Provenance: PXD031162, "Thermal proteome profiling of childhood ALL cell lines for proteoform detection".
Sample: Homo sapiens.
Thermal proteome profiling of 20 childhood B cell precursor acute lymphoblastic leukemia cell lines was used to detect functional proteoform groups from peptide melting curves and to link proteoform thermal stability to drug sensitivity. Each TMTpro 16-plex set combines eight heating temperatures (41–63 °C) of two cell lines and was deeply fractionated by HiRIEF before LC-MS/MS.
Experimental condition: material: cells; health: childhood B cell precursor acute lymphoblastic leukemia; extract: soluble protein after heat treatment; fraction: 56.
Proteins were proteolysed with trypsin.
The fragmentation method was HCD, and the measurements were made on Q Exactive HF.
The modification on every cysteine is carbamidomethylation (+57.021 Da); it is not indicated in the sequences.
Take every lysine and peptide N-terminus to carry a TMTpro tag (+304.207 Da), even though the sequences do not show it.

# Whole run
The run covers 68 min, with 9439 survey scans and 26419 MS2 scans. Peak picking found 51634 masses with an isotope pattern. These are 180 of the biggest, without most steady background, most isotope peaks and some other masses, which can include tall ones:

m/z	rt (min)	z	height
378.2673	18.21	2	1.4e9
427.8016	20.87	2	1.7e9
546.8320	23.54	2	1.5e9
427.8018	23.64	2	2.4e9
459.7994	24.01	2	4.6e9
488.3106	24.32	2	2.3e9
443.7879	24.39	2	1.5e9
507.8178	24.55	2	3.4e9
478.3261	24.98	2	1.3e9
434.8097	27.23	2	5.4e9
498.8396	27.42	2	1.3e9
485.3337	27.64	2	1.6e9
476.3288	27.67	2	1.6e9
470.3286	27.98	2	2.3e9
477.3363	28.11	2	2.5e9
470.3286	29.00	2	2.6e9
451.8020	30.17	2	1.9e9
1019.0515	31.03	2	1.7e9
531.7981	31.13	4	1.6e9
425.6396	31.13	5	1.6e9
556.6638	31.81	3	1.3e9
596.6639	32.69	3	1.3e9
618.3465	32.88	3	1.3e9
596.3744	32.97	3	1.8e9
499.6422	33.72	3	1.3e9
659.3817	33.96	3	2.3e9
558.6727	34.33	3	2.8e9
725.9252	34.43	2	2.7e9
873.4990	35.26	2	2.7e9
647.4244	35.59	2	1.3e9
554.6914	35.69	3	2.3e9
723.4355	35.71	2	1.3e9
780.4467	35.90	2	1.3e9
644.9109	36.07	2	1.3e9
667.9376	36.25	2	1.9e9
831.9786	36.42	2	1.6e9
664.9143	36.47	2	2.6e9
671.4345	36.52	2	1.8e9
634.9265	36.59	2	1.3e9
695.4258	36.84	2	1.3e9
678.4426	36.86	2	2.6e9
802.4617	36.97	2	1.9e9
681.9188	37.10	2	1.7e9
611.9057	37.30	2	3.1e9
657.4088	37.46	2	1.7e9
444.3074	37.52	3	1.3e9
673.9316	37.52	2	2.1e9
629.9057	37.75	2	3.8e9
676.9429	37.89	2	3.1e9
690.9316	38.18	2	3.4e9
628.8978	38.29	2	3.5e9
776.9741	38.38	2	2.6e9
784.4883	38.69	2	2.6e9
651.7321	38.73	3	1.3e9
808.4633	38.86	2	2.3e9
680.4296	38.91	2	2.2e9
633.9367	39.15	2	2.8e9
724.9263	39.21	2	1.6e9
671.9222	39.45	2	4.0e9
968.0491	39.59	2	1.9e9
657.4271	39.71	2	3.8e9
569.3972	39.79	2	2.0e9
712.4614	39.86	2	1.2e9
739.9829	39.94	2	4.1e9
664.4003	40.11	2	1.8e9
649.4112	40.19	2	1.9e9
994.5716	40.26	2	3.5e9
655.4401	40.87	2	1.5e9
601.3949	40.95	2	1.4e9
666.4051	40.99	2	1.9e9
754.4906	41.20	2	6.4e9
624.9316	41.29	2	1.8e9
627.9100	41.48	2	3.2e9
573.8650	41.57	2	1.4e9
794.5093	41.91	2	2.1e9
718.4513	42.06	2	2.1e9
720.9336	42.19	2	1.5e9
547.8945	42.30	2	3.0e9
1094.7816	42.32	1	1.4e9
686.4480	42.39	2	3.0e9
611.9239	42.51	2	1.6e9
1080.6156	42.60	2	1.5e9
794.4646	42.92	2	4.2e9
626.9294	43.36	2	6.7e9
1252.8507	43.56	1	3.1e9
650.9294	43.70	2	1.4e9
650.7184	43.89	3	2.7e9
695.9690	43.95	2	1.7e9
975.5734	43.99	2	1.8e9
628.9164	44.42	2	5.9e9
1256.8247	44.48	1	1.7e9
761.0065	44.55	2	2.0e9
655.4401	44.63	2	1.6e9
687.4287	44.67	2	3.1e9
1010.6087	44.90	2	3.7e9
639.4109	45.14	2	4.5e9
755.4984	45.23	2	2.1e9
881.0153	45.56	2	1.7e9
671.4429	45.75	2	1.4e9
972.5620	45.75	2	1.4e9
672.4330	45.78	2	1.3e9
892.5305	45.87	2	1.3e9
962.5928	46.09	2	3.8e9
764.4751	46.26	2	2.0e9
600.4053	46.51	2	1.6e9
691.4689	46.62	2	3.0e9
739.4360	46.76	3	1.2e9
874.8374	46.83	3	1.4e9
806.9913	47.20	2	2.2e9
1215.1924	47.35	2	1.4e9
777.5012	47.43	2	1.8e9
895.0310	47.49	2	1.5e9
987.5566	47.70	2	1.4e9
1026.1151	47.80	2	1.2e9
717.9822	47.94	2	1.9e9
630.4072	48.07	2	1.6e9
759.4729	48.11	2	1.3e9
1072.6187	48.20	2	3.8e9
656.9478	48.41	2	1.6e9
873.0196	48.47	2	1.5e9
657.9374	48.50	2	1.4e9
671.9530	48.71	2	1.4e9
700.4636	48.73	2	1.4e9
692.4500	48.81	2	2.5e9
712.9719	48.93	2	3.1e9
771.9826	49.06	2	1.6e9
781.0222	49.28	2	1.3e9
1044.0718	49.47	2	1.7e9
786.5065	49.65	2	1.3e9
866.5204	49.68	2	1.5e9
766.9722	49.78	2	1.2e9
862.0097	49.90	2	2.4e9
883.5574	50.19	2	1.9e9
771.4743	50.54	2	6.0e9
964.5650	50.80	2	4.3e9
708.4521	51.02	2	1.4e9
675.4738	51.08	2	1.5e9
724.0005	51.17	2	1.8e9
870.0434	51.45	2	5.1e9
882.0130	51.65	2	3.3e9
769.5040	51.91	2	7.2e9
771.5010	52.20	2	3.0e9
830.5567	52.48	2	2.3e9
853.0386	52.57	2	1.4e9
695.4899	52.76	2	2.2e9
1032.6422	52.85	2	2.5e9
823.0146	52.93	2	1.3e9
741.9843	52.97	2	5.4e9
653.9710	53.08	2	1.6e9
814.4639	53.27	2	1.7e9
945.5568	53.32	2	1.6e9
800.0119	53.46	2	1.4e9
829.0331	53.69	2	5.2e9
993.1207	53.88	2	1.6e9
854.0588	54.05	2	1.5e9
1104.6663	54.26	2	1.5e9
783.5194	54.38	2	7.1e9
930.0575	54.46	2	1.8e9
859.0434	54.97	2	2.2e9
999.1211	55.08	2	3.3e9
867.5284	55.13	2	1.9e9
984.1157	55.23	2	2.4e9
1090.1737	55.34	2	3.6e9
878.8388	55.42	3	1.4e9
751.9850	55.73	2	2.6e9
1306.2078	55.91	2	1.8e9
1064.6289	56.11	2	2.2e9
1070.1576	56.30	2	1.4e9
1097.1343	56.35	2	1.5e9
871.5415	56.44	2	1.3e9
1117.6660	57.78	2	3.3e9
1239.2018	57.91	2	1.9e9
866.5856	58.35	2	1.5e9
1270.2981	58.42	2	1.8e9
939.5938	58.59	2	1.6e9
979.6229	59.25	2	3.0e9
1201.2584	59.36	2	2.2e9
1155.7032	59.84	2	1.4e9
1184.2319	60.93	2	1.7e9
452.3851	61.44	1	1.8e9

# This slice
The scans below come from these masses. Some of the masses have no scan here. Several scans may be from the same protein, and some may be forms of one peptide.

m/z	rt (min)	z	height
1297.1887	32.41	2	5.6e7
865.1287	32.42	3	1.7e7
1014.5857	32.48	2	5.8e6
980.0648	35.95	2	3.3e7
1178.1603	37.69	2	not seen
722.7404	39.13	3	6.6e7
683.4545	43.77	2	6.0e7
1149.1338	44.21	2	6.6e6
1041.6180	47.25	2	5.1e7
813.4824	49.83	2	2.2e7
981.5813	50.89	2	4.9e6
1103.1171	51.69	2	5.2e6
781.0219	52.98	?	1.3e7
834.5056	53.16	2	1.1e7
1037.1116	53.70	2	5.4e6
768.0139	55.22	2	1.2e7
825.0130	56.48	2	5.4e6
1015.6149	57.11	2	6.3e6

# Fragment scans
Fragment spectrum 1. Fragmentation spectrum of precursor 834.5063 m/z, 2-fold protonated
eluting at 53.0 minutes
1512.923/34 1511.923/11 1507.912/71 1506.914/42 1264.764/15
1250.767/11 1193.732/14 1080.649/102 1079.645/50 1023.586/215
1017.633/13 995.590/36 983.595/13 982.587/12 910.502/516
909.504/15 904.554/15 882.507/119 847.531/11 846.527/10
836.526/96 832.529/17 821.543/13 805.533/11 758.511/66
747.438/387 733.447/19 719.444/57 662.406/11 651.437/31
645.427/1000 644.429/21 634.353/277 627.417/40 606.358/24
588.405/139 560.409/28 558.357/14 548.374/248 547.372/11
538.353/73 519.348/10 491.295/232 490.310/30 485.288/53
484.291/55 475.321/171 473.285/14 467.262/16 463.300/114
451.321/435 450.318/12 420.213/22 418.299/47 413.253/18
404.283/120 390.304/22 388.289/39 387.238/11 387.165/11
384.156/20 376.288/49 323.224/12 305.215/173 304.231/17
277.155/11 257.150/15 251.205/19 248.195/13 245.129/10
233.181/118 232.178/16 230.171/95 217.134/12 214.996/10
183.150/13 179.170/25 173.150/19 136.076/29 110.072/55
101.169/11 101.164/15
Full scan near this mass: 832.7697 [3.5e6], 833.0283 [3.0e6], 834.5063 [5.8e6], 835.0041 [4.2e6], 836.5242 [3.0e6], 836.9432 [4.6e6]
Labelled peaks:
mz,ion
451.321,y1 +K
548.374,y2 +P
645.427,y3 +P
758.511,y4 +I
491.295,b1 +W
634.353,b2 +E(me)
747.438,b3 +L
910.502,b4 +Y
1023.586,b5 +I
627.417,y3-H2O
904.554,y5-NH3
1017.633,y6-NH3
463.300,a1
606.358,a2
719.444,a3
882.507,a4
995.590,a5
257.150,int E(me)L
277.155,int LY
420.213,int E(me)LY
136.076,immonium Y
305.215,tag ion
Assignment: WE(me)LYIPPK (prob. 90%)

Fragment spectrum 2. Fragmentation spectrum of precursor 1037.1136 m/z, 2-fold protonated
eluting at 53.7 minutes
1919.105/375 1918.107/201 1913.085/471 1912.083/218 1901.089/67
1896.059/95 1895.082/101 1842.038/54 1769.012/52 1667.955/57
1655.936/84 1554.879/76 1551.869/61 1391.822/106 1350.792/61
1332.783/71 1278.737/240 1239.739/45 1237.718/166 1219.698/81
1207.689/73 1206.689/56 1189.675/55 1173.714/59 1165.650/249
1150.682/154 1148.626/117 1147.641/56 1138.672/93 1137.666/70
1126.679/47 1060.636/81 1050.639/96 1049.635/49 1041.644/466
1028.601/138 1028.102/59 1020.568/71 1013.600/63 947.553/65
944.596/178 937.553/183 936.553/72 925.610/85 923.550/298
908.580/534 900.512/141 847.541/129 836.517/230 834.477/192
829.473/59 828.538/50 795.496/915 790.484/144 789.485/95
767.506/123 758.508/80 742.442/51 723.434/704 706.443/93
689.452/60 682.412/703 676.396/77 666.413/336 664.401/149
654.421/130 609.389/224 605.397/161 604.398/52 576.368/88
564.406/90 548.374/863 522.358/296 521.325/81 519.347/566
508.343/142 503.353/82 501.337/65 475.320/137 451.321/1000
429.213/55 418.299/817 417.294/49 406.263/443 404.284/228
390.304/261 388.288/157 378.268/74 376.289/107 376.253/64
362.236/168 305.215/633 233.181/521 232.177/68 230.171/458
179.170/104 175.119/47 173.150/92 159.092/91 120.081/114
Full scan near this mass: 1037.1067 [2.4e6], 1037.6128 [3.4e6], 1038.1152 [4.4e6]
Labelled peaks:
mz,ion
451.321,y1 +K
522.358,y2 +A
609.389,y3 +S
666.413,y4 +G
723.434,y5 +G
836.517,y6 +L
923.550,y7 +S
1165.650,y9 +QN
1278.737,y10 +L
1391.822,y11 +L
1554.879,y12 +Y
1655.936,y13 +T
418.299,b1 +L
519.347,b2 +T
682.412,b3 +Y
795.496,b4 +L
908.580,b5 +L
1150.682,b7 +QN
1237.718,b8 +S
1350.792,b9 +L
1551.869,b12 +GGS
1020.568,y8-NH3
1147.641,y9-H2O
1148.626,y9-NH3
501.337,b2-H2O
664.401,b3-H2O
1219.698,b8-H2O
1332.783,b9-H2O
390.304,a1
654.421,a3
767.506,a4
1028.102,precursor-H2O^2
1028.601,precursor-NH3^2
305.215,tag ion
Assignment: LTYLLQNSLGGSAK (prob. 99%)

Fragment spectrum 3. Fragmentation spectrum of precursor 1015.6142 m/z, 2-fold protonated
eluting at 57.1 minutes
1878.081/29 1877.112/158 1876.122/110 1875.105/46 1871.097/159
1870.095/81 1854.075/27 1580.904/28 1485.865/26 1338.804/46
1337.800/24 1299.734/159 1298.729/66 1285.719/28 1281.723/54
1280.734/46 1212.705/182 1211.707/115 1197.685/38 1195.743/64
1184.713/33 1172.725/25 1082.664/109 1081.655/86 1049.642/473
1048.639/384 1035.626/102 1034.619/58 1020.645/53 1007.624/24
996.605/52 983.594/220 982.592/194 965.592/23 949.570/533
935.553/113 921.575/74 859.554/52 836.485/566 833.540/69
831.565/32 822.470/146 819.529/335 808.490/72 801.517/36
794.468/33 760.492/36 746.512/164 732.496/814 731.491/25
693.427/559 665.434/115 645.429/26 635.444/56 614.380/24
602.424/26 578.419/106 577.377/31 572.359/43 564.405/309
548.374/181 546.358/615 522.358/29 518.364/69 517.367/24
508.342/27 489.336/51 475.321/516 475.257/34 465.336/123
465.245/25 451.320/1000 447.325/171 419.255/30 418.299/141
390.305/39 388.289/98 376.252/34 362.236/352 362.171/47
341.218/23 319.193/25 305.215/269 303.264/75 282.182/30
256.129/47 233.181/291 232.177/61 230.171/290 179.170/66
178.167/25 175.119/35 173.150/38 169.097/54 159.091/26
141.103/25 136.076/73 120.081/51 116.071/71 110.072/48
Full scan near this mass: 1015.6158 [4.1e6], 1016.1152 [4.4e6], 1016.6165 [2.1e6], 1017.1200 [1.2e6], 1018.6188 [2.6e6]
Labelled peaks:
mz,ion
451.320,y1 +K
564.405,y2 +I
635.444,y3 +A
732.496,y4 +P
819.529,y5 +S
982.592,y6 +Y
1081.655,y7 +V
1337.800,y9 +E(me)L
362.236,b1 +G
475.321,b2 +L
546.358,b3 +A
693.427,b4 +F
836.485,b5 +E(me)
949.570,b6 +L
1048.639,b7 +V
1211.707,b8 +Y
1298.729,b9 +S
801.517,y5-H2O
1280.734,b9-H2O
447.325,a2
518.364,a3
665.434,a4
808.490,a5
921.575,a6
1020.645,a7
141.103,int PA-CO
169.097,int PA
256.129,int SPA
282.182,int PAI
362.171,int AFE(me)
475.257,int LAFE(me)
120.081,immonium F
136.076,immonium Y
305.215,tag ion
983.594,y6+i
1049.642,b7+i
1082.664,y7+i
Assignment: GLAFE(me)LVYSPAIK (prob. 90%)

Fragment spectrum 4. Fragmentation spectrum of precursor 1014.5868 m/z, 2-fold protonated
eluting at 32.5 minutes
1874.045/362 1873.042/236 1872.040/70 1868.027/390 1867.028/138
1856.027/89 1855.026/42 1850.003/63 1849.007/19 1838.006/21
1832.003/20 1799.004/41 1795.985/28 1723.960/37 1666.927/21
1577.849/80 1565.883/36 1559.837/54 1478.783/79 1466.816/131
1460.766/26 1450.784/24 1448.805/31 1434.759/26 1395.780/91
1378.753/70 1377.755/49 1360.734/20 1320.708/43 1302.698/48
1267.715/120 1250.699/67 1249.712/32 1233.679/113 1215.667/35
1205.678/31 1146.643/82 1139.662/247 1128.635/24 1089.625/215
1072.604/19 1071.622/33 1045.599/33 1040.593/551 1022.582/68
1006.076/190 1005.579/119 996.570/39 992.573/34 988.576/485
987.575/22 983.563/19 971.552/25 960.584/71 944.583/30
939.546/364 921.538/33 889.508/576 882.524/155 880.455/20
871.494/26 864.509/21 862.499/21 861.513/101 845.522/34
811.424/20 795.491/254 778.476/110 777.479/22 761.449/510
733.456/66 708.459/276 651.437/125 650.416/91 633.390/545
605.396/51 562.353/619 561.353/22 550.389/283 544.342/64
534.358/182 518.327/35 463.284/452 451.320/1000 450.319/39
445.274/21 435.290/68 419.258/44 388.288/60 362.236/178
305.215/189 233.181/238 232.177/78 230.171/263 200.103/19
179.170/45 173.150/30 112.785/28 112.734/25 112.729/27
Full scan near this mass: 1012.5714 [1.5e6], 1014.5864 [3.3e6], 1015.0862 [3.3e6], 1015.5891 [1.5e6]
Labelled peaks:
mz,ion
451.320,y1 +K
550.389,y2 +V
651.437,y3 +T
708.459,y4 +G
795.491,y5 +S
882.524,y6 +S
939.546,y7 +G
1040.593,y8 +T
1139.662,y9 +V
1267.715,y10 +Q
1395.780,y11 +Q
1466.816,y12 +A
1565.883,y13 +V
1666.927,y14 +T
362.236,b1 +G
463.284,b2 +T
562.353,b3 +V
633.390,b4 +A
761.449,b5 +Q
889.508,b6 +Q
988.576,b7 +V
1089.625,b8 +T
1146.643,b9 +G
1233.679,b10 +S
1320.708,b11 +S
1478.783,b13 +GT
1577.849,b14 +V
777.479,y5-H2O
864.509,y6-H2O
921.538,y7-H2O
1022.582,y8-H2O
1249.712,y10-H2O
1250.699,y10-NH3
1378.753,y11-NH3
1448.805,y12-H2O
445.274,b2-H2O
544.342,b3-H2O
871.494,b6-H2O
971.552,b7-NH3
1071.622,b8-H2O
1072.604,b8-NH3
1128.635,b9-H2O
1215.667,b10-H2O
1302.698,b11-H2O
1460.766,b13-H2O
1559.837,b14-H2O
435.290,a2
534.358,a3
605.396,a4
733.456,a5
861.513,a6
960.584,a7
1205.678,a10
1450.784,a13
1005.579,precursor-H2O^2
1006.076,precursor-NH3^2
200.103,int AQ
305.215,tag ion
Assignment: GTVAQQVTGSSGTVK (prob. 99%)

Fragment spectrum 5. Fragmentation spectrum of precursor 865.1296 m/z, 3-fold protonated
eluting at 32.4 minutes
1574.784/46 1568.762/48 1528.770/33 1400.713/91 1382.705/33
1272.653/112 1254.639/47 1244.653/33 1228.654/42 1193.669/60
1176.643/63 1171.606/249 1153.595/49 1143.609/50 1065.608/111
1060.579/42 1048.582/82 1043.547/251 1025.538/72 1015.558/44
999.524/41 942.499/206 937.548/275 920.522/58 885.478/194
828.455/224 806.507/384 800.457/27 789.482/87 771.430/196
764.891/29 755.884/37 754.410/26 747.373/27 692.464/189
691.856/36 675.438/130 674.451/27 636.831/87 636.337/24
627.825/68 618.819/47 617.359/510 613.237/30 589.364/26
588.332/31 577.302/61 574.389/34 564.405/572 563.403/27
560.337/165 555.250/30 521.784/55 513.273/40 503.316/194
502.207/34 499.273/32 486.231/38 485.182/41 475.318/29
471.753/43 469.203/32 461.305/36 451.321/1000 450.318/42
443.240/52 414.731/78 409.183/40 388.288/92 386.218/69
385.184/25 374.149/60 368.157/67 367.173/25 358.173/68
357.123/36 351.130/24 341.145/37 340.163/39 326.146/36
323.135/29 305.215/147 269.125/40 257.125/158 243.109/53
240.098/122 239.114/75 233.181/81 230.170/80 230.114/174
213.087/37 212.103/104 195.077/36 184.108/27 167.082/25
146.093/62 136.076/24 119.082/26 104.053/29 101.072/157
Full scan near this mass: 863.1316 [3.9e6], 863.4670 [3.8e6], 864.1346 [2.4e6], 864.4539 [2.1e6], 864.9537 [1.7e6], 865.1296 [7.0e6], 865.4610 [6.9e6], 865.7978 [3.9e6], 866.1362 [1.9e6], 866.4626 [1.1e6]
Labelled peaks:
mz,ion
451.321,y1 +K
564.405,y2 +L
692.464,y3 +Q
806.507,y4 +N
937.548,y5 +M
1065.608,y6 +Q
1193.669,y7 +Q
503.316,b2 +PT
560.337,b3 +G
617.359,b4 +G
771.430,b6 +PG
828.455,b7 +G
885.478,b8 +G
942.499,b9 +G
1043.547,b10 +T
1171.606,b11 +Q
1272.653,b12 +T
1400.713,b13 +Q
1528.770,b14 +Q
674.451,y3-H2O
675.438,y3-NH3
789.482,y4-NH3
920.522,y5-NH3
1048.582,y6-NH3
1176.643,y7-NH3
1025.538,b10-H2O
1153.595,b11-H2O
1254.639,b12-H2O
1382.705,b13-H2O
475.318,a2
589.364,a4
800.457,a7
1143.609,a11
1244.653,a12
212.103,int GGP
230.114,int TQ
243.109,int NQ
257.125,int QQ
269.125,int GGPG
326.146,int PGGGG
340.163,int QTQ-H2O
358.173,int QTQ
374.149,int QMN
385.184,int QQQ
486.231,int QTQQ
502.207,int QQMN
101.072,immonium Q
104.053,immonium M
305.215,tag ion
Assignment: PTGGPGGGGTQTQQQMNQLK (prob. 99%)

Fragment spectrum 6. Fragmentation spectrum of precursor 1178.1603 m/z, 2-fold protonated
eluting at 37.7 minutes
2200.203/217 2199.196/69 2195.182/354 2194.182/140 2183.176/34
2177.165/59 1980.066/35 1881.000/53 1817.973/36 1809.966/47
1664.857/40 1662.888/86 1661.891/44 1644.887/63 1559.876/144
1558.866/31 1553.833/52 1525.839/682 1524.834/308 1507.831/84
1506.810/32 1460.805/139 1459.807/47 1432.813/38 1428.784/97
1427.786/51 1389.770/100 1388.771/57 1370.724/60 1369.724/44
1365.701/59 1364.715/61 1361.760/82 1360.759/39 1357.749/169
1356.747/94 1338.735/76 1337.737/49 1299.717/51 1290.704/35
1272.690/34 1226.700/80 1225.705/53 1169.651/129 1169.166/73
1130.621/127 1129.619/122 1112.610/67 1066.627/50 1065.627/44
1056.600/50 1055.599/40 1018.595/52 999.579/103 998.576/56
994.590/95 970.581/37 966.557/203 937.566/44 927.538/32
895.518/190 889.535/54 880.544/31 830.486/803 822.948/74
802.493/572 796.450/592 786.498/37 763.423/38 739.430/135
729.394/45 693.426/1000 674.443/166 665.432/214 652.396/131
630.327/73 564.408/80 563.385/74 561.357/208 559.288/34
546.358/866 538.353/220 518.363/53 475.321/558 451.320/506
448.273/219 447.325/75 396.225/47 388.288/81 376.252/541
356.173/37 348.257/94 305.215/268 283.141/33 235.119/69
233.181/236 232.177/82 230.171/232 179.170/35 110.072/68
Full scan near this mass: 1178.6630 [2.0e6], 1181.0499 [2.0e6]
Labelled peaks: no ion series assigned
Assignment: unknown

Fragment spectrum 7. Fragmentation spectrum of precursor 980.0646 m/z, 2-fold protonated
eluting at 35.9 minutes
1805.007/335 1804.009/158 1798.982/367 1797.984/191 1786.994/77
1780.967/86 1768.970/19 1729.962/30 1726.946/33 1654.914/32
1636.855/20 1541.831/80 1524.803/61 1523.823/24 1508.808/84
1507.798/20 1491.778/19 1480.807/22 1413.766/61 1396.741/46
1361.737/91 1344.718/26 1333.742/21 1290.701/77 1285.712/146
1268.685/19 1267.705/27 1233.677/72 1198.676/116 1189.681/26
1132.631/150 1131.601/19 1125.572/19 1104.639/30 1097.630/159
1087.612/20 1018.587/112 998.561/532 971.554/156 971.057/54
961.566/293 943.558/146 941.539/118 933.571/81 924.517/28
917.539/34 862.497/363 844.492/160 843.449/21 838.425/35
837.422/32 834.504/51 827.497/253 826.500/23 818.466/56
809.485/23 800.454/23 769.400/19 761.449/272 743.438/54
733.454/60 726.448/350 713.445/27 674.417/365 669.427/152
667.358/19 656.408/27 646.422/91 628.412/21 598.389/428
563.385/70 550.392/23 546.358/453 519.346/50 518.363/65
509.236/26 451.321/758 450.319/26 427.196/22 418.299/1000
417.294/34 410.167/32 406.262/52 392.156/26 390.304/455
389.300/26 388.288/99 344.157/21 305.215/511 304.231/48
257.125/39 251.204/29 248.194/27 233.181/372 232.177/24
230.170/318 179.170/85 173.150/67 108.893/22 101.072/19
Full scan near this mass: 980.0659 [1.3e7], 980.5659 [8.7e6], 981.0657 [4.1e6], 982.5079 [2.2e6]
Labelled peaks:
mz,ion
451.321,y1 +K
598.389,y2 +F
669.427,y3 +A
726.448,y4 +G
827.497,y5 +T
941.539,y6 +N
998.561,y7 +G
1097.630,y8 +V
1198.676,y9 +T
1285.712,y10 +S
1413.766,y11 +Q
1541.831,y12 +Q
418.299,b1 +I
546.358,b2 +Q
674.417,b3 +Q
761.449,b4 +S
862.497,b5 +T
961.566,b6 +V
1018.587,b7 +G
1132.631,b8 +N
1233.677,b9 +T
1290.701,b10 +G
1361.737,b11 +A
1508.808,b12 +F
809.485,y5-H2O
924.517,y6-NH3
1267.705,y10-H2O
1268.685,y10-NH3
1396.741,y11-NH3
1523.823,y12-H2O
1524.803,y12-NH3
656.408,b3-H2O
743.438,b4-H2O
844.492,b5-H2O
943.558,b6-H2O
1344.718,b11-NH3
1491.778,b12-NH3
390.304,a1
518.363,a2
646.422,a3
733.454,a4
834.504,a5
933.571,a6
1104.639,a8
1333.742,a11
1480.807,a12
971.057,precursor-H2O^2
971.554,precursor-NH3^2
257.125,int QQ
344.157,int QQS
101.072,immonium Q
305.215,tag ion
Assignment: IQQSTVGNTGAFK (prob. 99%)

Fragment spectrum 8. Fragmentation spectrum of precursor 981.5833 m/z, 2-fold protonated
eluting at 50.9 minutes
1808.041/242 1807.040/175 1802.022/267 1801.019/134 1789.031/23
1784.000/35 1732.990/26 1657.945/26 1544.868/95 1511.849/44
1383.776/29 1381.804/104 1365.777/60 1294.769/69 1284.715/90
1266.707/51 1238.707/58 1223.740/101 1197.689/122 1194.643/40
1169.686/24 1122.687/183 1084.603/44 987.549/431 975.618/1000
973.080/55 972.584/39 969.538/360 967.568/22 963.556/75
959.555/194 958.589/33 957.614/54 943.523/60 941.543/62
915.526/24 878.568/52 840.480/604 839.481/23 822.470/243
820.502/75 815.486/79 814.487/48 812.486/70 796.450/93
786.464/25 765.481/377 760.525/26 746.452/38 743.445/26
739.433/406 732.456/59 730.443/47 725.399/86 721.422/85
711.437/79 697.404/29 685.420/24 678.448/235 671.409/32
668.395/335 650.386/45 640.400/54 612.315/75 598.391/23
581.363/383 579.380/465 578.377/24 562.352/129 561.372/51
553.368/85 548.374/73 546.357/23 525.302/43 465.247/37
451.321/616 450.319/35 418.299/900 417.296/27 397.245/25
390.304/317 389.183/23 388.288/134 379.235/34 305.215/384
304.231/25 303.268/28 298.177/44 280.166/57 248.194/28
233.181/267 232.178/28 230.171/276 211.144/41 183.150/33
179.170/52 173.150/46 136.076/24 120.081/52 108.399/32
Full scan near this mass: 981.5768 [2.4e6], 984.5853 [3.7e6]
Labelled peaks:
mz,ion
451.321,y1 +K
579.380,y2 +Q
678.448,y3 +V
765.481,y4 +S
878.568,y5 +L
975.618,y6 +P
1122.687,y7 +F
1223.740,y8 +T
1294.769,y9 +A
1381.804,y10 +S
1544.868,y11 +Y
418.299,b1 +L
581.363,b2 +Y
668.395,b3 +S
739.433,b4 +A
840.480,b5 +T
987.549,b6 +F
1084.603,b7 +P
1197.689,b8 +L
1284.715,b9 +S
1383.776,b10 +V
1511.849,b11 +Q
561.372,y2-H2O
562.352,y2-NH3
957.614,y6-H2O
958.589,y6-NH3
650.386,b3-H2O
721.422,b4-H2O
822.470,b5-H2O
969.538,b6-H2O
1266.707,b9-H2O
1365.777,b10-H2O
390.304,a1
553.368,a2
640.400,a3
711.437,a4
812.486,a5
959.555,a6
1169.686,a8
972.584,precursor-H2O^2
183.150,int PL-CO
211.144,int PL
280.166,int PLS-H2O
298.177,int PLS
397.245,int PLSV
525.302,int PLSVQ
120.081,immonium F
136.076,immonium Y
305.215,tag ion
973.080,precursor-H2O^2+i
Assignment: LYSATFPLSVQK (prob. 99%)

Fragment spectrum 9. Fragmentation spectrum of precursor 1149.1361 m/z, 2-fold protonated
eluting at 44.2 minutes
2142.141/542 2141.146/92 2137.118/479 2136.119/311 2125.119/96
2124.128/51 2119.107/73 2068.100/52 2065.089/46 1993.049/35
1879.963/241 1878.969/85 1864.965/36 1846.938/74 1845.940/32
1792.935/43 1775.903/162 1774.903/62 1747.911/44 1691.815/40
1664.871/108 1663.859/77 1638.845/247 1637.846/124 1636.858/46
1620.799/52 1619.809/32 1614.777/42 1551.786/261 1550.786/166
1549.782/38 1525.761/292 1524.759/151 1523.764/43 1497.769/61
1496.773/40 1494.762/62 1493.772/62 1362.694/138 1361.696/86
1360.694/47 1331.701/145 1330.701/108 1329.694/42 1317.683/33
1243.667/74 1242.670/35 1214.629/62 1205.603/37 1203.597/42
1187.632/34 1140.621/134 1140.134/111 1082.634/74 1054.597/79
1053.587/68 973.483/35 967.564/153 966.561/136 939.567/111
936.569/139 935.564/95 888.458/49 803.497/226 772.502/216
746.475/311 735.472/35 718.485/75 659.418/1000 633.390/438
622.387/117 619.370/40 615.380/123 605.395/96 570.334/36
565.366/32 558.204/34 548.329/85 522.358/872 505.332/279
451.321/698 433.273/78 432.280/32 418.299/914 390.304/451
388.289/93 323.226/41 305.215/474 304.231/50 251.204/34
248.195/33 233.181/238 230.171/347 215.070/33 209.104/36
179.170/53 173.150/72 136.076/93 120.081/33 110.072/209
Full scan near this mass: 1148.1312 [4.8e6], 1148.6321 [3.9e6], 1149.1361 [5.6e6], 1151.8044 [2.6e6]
Labelled peaks:
mz,ion
451.321,y1 +K
522.358,y2 +A
659.418,y3 +H
772.502,y4 +I
935.564,y5 +Y
1082.634,y6 +F
1242.670,y7 +C
1329.694,y8 +S
1549.782,y10 +GY
418.299,b1 +I
505.332,b2 +S
633.390,b3 +Q
746.475,b4 +L
803.497,b5 +G
966.561,b6 +Y
1053.587,b7 +S
1360.694,b9 +CF
1523.764,b10 +Y
615.380,b3-H2O
1619.809,b11-NH3
390.304,a1
605.395,a3
718.485,a4
209.104,int HA
558.204,int YSCF
110.072,immonium H
120.081,immonium F
136.076,immonium Y
305.215,tag ion
936.569,y5+i
967.564,b6+i
1054.597,b7+i
1243.667,y7+i
1330.701,y8+i
1331.701,y8+2i
1361.696,b9+i
1362.694,b9+2i
1524.759,b10+i
1525.761,b10+2i
1550.786,y10+i
1551.786,y10+2i
1620.799,b11-NH3+i
Assignment: ISQLGYSCFYIHAK selected as M+2 (prob. 99%)

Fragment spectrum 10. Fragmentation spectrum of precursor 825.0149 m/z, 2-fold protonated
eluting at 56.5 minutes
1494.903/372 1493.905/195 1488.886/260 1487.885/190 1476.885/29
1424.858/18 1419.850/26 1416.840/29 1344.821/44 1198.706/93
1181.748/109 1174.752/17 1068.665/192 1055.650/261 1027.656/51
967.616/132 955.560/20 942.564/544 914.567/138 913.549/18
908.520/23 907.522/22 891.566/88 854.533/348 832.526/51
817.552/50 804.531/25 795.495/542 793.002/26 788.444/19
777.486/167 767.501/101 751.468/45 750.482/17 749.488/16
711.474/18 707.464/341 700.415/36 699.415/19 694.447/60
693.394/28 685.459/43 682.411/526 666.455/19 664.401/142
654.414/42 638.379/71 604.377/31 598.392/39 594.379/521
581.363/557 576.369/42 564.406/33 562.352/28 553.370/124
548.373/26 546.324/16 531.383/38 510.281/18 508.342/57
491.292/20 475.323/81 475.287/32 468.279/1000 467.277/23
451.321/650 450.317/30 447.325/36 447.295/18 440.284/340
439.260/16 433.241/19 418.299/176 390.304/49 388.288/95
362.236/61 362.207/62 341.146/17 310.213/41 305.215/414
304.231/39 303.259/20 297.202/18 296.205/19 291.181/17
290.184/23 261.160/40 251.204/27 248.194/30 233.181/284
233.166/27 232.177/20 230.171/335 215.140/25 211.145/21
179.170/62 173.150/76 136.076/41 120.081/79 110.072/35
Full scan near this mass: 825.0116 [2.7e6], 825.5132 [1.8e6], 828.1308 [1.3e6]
Labelled peaks:
mz,ion
451.321,y1 +K
594.379,y2 +E(me)
707.464,y3 +I
854.533,y4 +F
967.616,y5 +L
1068.665,y6 +T
1181.748,y7 +I
468.279,b1 +Y
581.363,b2 +I
682.411,b3 +T
795.495,b4 +L
942.564,b5 +F
1055.650,b6 +I
1198.706,b7 +E(me)
576.369,y2-H2O
664.401,b3-H2O
777.486,b4-H2O
440.284,a1
553.370,a2
654.414,a3
767.501,a4
914.567,a5
1027.656,a6
215.140,int IT
233.166,int LF-CO
261.160,int LF
362.207,int TLF
120.081,immonium F
136.076,immonium Y
305.215,tag ion
Assignment: YITLFIE(me)K (prob. 90%)

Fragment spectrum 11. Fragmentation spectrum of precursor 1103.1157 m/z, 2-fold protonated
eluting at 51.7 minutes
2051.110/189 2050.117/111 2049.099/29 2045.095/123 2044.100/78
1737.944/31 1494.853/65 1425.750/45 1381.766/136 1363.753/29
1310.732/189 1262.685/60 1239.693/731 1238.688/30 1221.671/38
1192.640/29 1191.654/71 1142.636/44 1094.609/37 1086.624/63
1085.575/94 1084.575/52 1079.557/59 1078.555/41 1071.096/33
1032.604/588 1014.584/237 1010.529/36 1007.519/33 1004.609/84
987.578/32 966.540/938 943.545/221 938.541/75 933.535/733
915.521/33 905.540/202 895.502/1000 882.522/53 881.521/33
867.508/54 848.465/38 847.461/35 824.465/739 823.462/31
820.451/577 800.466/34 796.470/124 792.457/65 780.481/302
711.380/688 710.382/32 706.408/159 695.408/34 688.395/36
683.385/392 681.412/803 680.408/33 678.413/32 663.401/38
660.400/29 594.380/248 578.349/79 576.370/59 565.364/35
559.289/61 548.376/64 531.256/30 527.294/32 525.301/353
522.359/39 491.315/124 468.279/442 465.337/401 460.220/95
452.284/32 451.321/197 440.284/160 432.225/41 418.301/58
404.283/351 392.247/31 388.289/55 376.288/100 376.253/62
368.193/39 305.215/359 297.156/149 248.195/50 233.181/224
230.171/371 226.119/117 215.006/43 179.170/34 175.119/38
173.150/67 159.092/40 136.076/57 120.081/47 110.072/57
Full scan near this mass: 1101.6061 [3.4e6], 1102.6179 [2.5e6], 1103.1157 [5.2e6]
Labelled peaks:
mz,ion
451.321,y1 +K
594.380,y2 +E(me)
681.412,y3 +S
780.481,y4 +V
943.545,y5 +Y
1014.584,y6 +A
1142.636,y7 +Q
1239.693,y8 +P
1310.732,y9 +A
1381.766,y10 +A
1494.853,y11 +L
1737.944,y13 +GW
468.279,b1 +Y
525.301,b2 +G
711.380,b3 +W
824.465,b4 +L
895.502,b5 +A
966.540,b6 +A
1191.654,b8 +PQ
1262.685,b9 +A
1425.750,b10 +Y
576.370,y2-H2O
663.401,y3-H2O
1363.753,y10-H2O
440.284,a1
683.385,a3
796.470,a4
867.508,a5
938.541,a6
1094.609,precursor-NH3^2
226.119,int PQ
297.156,int APQ
368.193,int AAPQ
460.220,int PQAY
559.289,int PQAYV
136.076,immonium Y
159.092,immonium W
305.215,tag ion
Assignment: YGWLAAPQAYVSE(me)K (prob. 90%)

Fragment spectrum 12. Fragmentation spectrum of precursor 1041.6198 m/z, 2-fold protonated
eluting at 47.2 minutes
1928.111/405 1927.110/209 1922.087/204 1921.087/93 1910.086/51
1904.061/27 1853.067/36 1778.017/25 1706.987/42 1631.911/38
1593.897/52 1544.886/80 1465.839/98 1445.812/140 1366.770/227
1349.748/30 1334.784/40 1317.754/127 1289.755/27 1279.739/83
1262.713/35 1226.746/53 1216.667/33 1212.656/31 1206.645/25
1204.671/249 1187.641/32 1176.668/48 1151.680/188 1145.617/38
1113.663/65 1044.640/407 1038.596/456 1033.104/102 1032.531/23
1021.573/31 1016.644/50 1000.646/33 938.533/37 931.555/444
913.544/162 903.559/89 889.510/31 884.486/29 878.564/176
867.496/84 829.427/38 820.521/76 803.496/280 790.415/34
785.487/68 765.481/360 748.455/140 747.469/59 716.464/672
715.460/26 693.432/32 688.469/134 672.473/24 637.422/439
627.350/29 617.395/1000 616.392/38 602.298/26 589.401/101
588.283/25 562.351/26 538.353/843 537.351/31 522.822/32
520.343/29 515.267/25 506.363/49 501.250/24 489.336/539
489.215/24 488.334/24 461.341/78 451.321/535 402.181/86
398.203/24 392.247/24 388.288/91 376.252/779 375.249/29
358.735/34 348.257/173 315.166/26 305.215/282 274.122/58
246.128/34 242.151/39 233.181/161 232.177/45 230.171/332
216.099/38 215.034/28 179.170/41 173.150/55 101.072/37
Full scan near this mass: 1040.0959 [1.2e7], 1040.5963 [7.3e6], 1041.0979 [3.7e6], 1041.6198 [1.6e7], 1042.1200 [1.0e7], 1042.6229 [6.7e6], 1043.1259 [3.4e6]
Labelled peaks:
mz,ion
451.321,y1 +K
538.353,y2 +S
637.422,y3 +V
765.481,y4 +Q
878.564,y5 +I
1038.596,y6 +C
1151.680,y7 +I
1279.739,y8 +Q
1366.770,y9 +S
1465.839,y10 +V
1593.897,y11 +Q
1706.987,y12 +L
376.252,b1 +A
489.336,b2 +L
617.395,b3 +Q
716.464,b4 +V
803.496,b5 +S
931.555,b6 +Q
1044.640,b7 +I
1204.671,b8 +C
1317.754,b9 +I
1445.812,b10 +Q
1544.886,b11 +V
1631.911,b12 +S
520.343,y2-H2O
747.469,y4-H2O
748.455,y4-NH3
1021.573,y6-NH3
1262.713,y8-NH3
1349.748,y9-NH3
785.487,b5-H2O
913.544,b6-H2O
1187.641,b8-NH3
348.257,a1
461.341,a2
589.401,a3
688.469,a4
903.559,a6
1016.644,a7
1176.668,a8
1289.755,a9
1033.104,precursor-NH3^2
216.099,int SQ
242.151,int LQ
246.128,int IC-CO
274.122,int IC
315.166,int QVS
402.181,int QIC
489.215,int SQIC
501.250,int CIQV
515.267,int QICI
101.072,immonium Q
305.215,tag ion
Assignment: ALQVSQICIQVSK (prob. 99%)

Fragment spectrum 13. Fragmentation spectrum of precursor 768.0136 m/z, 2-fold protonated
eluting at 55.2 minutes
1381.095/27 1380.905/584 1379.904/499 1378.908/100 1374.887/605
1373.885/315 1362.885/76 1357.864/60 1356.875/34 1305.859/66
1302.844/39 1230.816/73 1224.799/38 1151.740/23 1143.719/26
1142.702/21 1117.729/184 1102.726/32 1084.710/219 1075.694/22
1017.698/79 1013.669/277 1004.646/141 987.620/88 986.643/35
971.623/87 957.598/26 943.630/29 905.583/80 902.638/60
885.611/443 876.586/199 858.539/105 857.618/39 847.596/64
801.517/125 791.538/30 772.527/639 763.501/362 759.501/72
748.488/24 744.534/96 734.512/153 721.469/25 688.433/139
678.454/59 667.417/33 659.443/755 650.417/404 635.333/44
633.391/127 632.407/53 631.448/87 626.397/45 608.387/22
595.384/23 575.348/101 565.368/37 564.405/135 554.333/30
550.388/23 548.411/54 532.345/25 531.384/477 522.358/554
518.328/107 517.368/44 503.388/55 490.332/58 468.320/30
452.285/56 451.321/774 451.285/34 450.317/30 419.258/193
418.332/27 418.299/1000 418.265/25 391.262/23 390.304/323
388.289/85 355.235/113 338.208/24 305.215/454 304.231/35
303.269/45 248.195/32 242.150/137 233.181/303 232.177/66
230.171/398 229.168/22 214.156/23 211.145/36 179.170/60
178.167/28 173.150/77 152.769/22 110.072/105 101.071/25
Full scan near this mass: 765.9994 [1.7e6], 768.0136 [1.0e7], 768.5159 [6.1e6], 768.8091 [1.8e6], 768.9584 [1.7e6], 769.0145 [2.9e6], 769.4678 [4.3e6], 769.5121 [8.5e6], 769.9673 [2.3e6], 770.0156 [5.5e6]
Labelled peaks:
mz,ion
451.321,y1 +K
522.358,y2 +A
650.417,y3 +Q
763.501,y4 +L
876.586,y5 +L
1004.646,y6 +Q
1117.729,y7 +L
418.299,b1 +L
531.384,b2 +L
659.443,b3 +Q
772.527,b4 +L
885.611,b5 +L
1013.669,b6 +Q
1084.710,b7 +A
632.407,y3-H2O
633.391,y3-NH3
987.620,y6-NH3
390.304,a1
503.388,a2
631.448,a3
744.534,a4
857.618,a5
759.501,precursor-NH3^2
214.156,int LQ-CO
242.150,int LQ
355.235,int LQL
468.320,int LQLL
101.071,immonium Q
305.215,tag ion
Assignment: LLQLLQAK (prob. 99%)

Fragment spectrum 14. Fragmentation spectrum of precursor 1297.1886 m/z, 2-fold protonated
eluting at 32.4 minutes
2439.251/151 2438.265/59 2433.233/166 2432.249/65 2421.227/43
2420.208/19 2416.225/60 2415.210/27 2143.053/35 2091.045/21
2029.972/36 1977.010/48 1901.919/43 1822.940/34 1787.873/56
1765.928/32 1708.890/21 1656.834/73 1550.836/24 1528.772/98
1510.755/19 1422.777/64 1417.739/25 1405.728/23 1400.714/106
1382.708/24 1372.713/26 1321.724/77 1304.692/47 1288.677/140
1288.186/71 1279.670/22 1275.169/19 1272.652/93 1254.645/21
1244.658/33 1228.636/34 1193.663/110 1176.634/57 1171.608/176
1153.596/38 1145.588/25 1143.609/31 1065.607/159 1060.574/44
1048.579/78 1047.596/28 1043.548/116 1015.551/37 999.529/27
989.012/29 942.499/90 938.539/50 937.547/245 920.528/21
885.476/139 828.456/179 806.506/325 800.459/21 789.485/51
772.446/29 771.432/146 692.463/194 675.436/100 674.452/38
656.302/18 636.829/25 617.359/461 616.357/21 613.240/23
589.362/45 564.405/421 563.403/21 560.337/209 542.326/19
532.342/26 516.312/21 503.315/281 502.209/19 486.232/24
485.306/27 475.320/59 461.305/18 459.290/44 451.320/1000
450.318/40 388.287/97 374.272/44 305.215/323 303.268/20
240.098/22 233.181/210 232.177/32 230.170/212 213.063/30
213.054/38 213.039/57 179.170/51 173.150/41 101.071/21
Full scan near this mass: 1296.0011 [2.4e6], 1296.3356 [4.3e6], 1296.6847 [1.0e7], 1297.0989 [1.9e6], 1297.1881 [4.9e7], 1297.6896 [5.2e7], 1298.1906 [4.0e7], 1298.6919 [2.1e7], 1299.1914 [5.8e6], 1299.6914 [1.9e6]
Same neutral mass as scan 5, in a different charge state and at about the same time. Shared peaks include scan 5's b14, y1, y2, y3, y4, y5, y6 and y7.
Labelled peaks:
mz,ion
451.320,y1 +K
564.405,y2 +L
692.463,y3 +Q
806.506,y4 +N
937.547,y5 +M
1065.607,y6 +Q
1193.663,y7 +Q
1321.724,y8 +Q
1422.777,y9 +T
1550.836,y10 +Q
1708.890,y12 +GT
1765.928,y13 +G
1822.940,y14 +G
1977.010,y16 +PG
989.012,y16^2
2091.045,y18 +GG
503.315,b2 +PT
560.337,b3 +G
617.359,b4 +G
771.432,b6 +PG
828.456,b7 +G
885.476,b8 +G
942.499,b9 +G
1043.548,b10 +T
1171.608,b11 +Q
1272.652,b12 +T
1400.714,b13 +Q
1528.772,b14 +Q
1656.834,b15 +Q
1787.873,b16 +M
1901.919,b17 +N
2029.972,b18 +Q
2143.053,b19 +L
674.452,y3-H2O
675.436,y3-NH3
789.485,y4-NH3
920.528,y5-NH3
1048.579,y6-NH3
1176.634,y7-NH3
1304.692,y8-NH3
485.306,b2-H2O
542.326,b3-H2O
1153.596,b11-H2O
1254.645,b12-H2O
1382.708,b13-H2O
1510.755,b14-H2O
374.272,a1
475.320,a2
532.342,a3
589.362,a4
800.459,a7
1015.551,a10
1143.609,a11
1244.658,a12
1372.713,a13
1288.186,precursor-H2O^2
1288.677,precursor-NH3^2
486.232,int QTQQ
502.209,int QQMN
101.071,immonium Q
305.215,tag ion
Assignment: PTGGPGGGGTQTQQQMNQLK (prob. 99%)

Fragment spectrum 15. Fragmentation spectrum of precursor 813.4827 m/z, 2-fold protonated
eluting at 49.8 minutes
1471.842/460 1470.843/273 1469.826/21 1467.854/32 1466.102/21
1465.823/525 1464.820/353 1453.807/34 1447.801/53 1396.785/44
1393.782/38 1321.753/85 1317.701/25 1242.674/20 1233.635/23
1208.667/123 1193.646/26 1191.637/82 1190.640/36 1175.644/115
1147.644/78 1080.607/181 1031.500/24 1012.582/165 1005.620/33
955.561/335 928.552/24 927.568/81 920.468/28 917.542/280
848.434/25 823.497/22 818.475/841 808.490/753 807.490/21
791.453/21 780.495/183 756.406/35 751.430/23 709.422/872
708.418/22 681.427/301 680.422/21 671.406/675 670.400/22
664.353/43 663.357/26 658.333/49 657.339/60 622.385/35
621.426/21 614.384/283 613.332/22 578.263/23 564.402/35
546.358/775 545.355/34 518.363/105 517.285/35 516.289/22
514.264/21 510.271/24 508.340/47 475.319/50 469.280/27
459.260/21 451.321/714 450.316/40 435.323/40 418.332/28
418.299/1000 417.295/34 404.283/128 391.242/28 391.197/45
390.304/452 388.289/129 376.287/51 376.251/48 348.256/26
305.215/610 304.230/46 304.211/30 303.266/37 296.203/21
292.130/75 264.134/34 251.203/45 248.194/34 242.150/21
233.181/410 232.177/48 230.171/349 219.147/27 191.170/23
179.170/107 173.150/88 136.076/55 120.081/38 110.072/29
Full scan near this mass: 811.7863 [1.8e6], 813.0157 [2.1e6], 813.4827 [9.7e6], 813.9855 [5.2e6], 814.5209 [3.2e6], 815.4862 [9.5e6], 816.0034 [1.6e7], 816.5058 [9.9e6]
Labelled peaks:
mz,ion
451.321,y1 +K
614.384,y2 +Y
671.406,y3 +G
818.475,y4 +F
917.542,y5 +V
1080.607,y6 +Y
1208.667,y7 +Q
418.299,b1 +L
546.358,b2 +Q
709.422,b3 +Y
808.490,b4 +V
955.561,b5 +F
1012.582,b6 +G
1175.644,b7 +Y
1191.637,y7-NH3
390.304,a1
518.363,a2
681.427,a3
780.495,a4
927.568,a5
1147.644,a7
264.134,int QY-CO
292.130,int QY
391.197,int QYV
120.081,immonium F
136.076,immonium Y
305.215,tag ion
Assignment: LQYVFGYK (prob. 99%)

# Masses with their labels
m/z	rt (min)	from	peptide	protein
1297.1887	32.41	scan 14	PTGGPGGGGTQTQQQMNQLK	DDX6
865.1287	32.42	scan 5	PTGGPGGGGTQTQQQMNQLK	DDX6
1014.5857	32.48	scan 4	GTVAQQVTGSSGTVK	RAD51D
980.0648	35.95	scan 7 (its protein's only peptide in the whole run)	IQQSTVGNTGAFK	PIK3CG (rests on one peptide)
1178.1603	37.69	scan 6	no label	-
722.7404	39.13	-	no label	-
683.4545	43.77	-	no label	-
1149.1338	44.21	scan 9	ISQLGYSCFYIHAK selected as M+2	DDX6
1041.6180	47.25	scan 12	ALQVSQICIQVSK	DDX6
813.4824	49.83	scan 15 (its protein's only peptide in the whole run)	LQYVFGYK	NSMCE3 (rests on one peptide)
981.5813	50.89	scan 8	LYSATFPLSVQK	DDX6
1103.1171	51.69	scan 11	YGWLAAPQAYVSE(me)K	GBE1
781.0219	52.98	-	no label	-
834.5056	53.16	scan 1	WE(me)LYIPPK	GBE1
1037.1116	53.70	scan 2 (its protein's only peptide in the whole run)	LTYLLQNSLGGSAK	KIFC1 (rests on one peptide)
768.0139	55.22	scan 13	LLQLLQAK	RAD51D
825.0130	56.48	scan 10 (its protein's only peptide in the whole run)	YITLFIE(me)K	STAMBP (rests on one peptide)
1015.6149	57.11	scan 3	GLAFE(me)LVYSPAIK	RPP30

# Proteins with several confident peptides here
- Scans 1 and 11: 2 peptides of 1,4-alpha-glucan-branching enzyme (GBE1, Q04446). These scans cover residues 122-129 and 594-607 of its 702 residues.
- Scans 4 and 13: 2 peptides of DNA repair protein RAD51 homolog 4 (RAD51D, O75771). These scans cover residues 146-153 and 187-201 of its 328 residues.
- Scans 5, 8, 9, 12 and 14: 4 peptides of Probable ATP-dependent RNA helicase DDX6 (DDX6, P26196). These scans cover residues 27-46, 177-189, 275-286 and 354-367 of its 483 residues.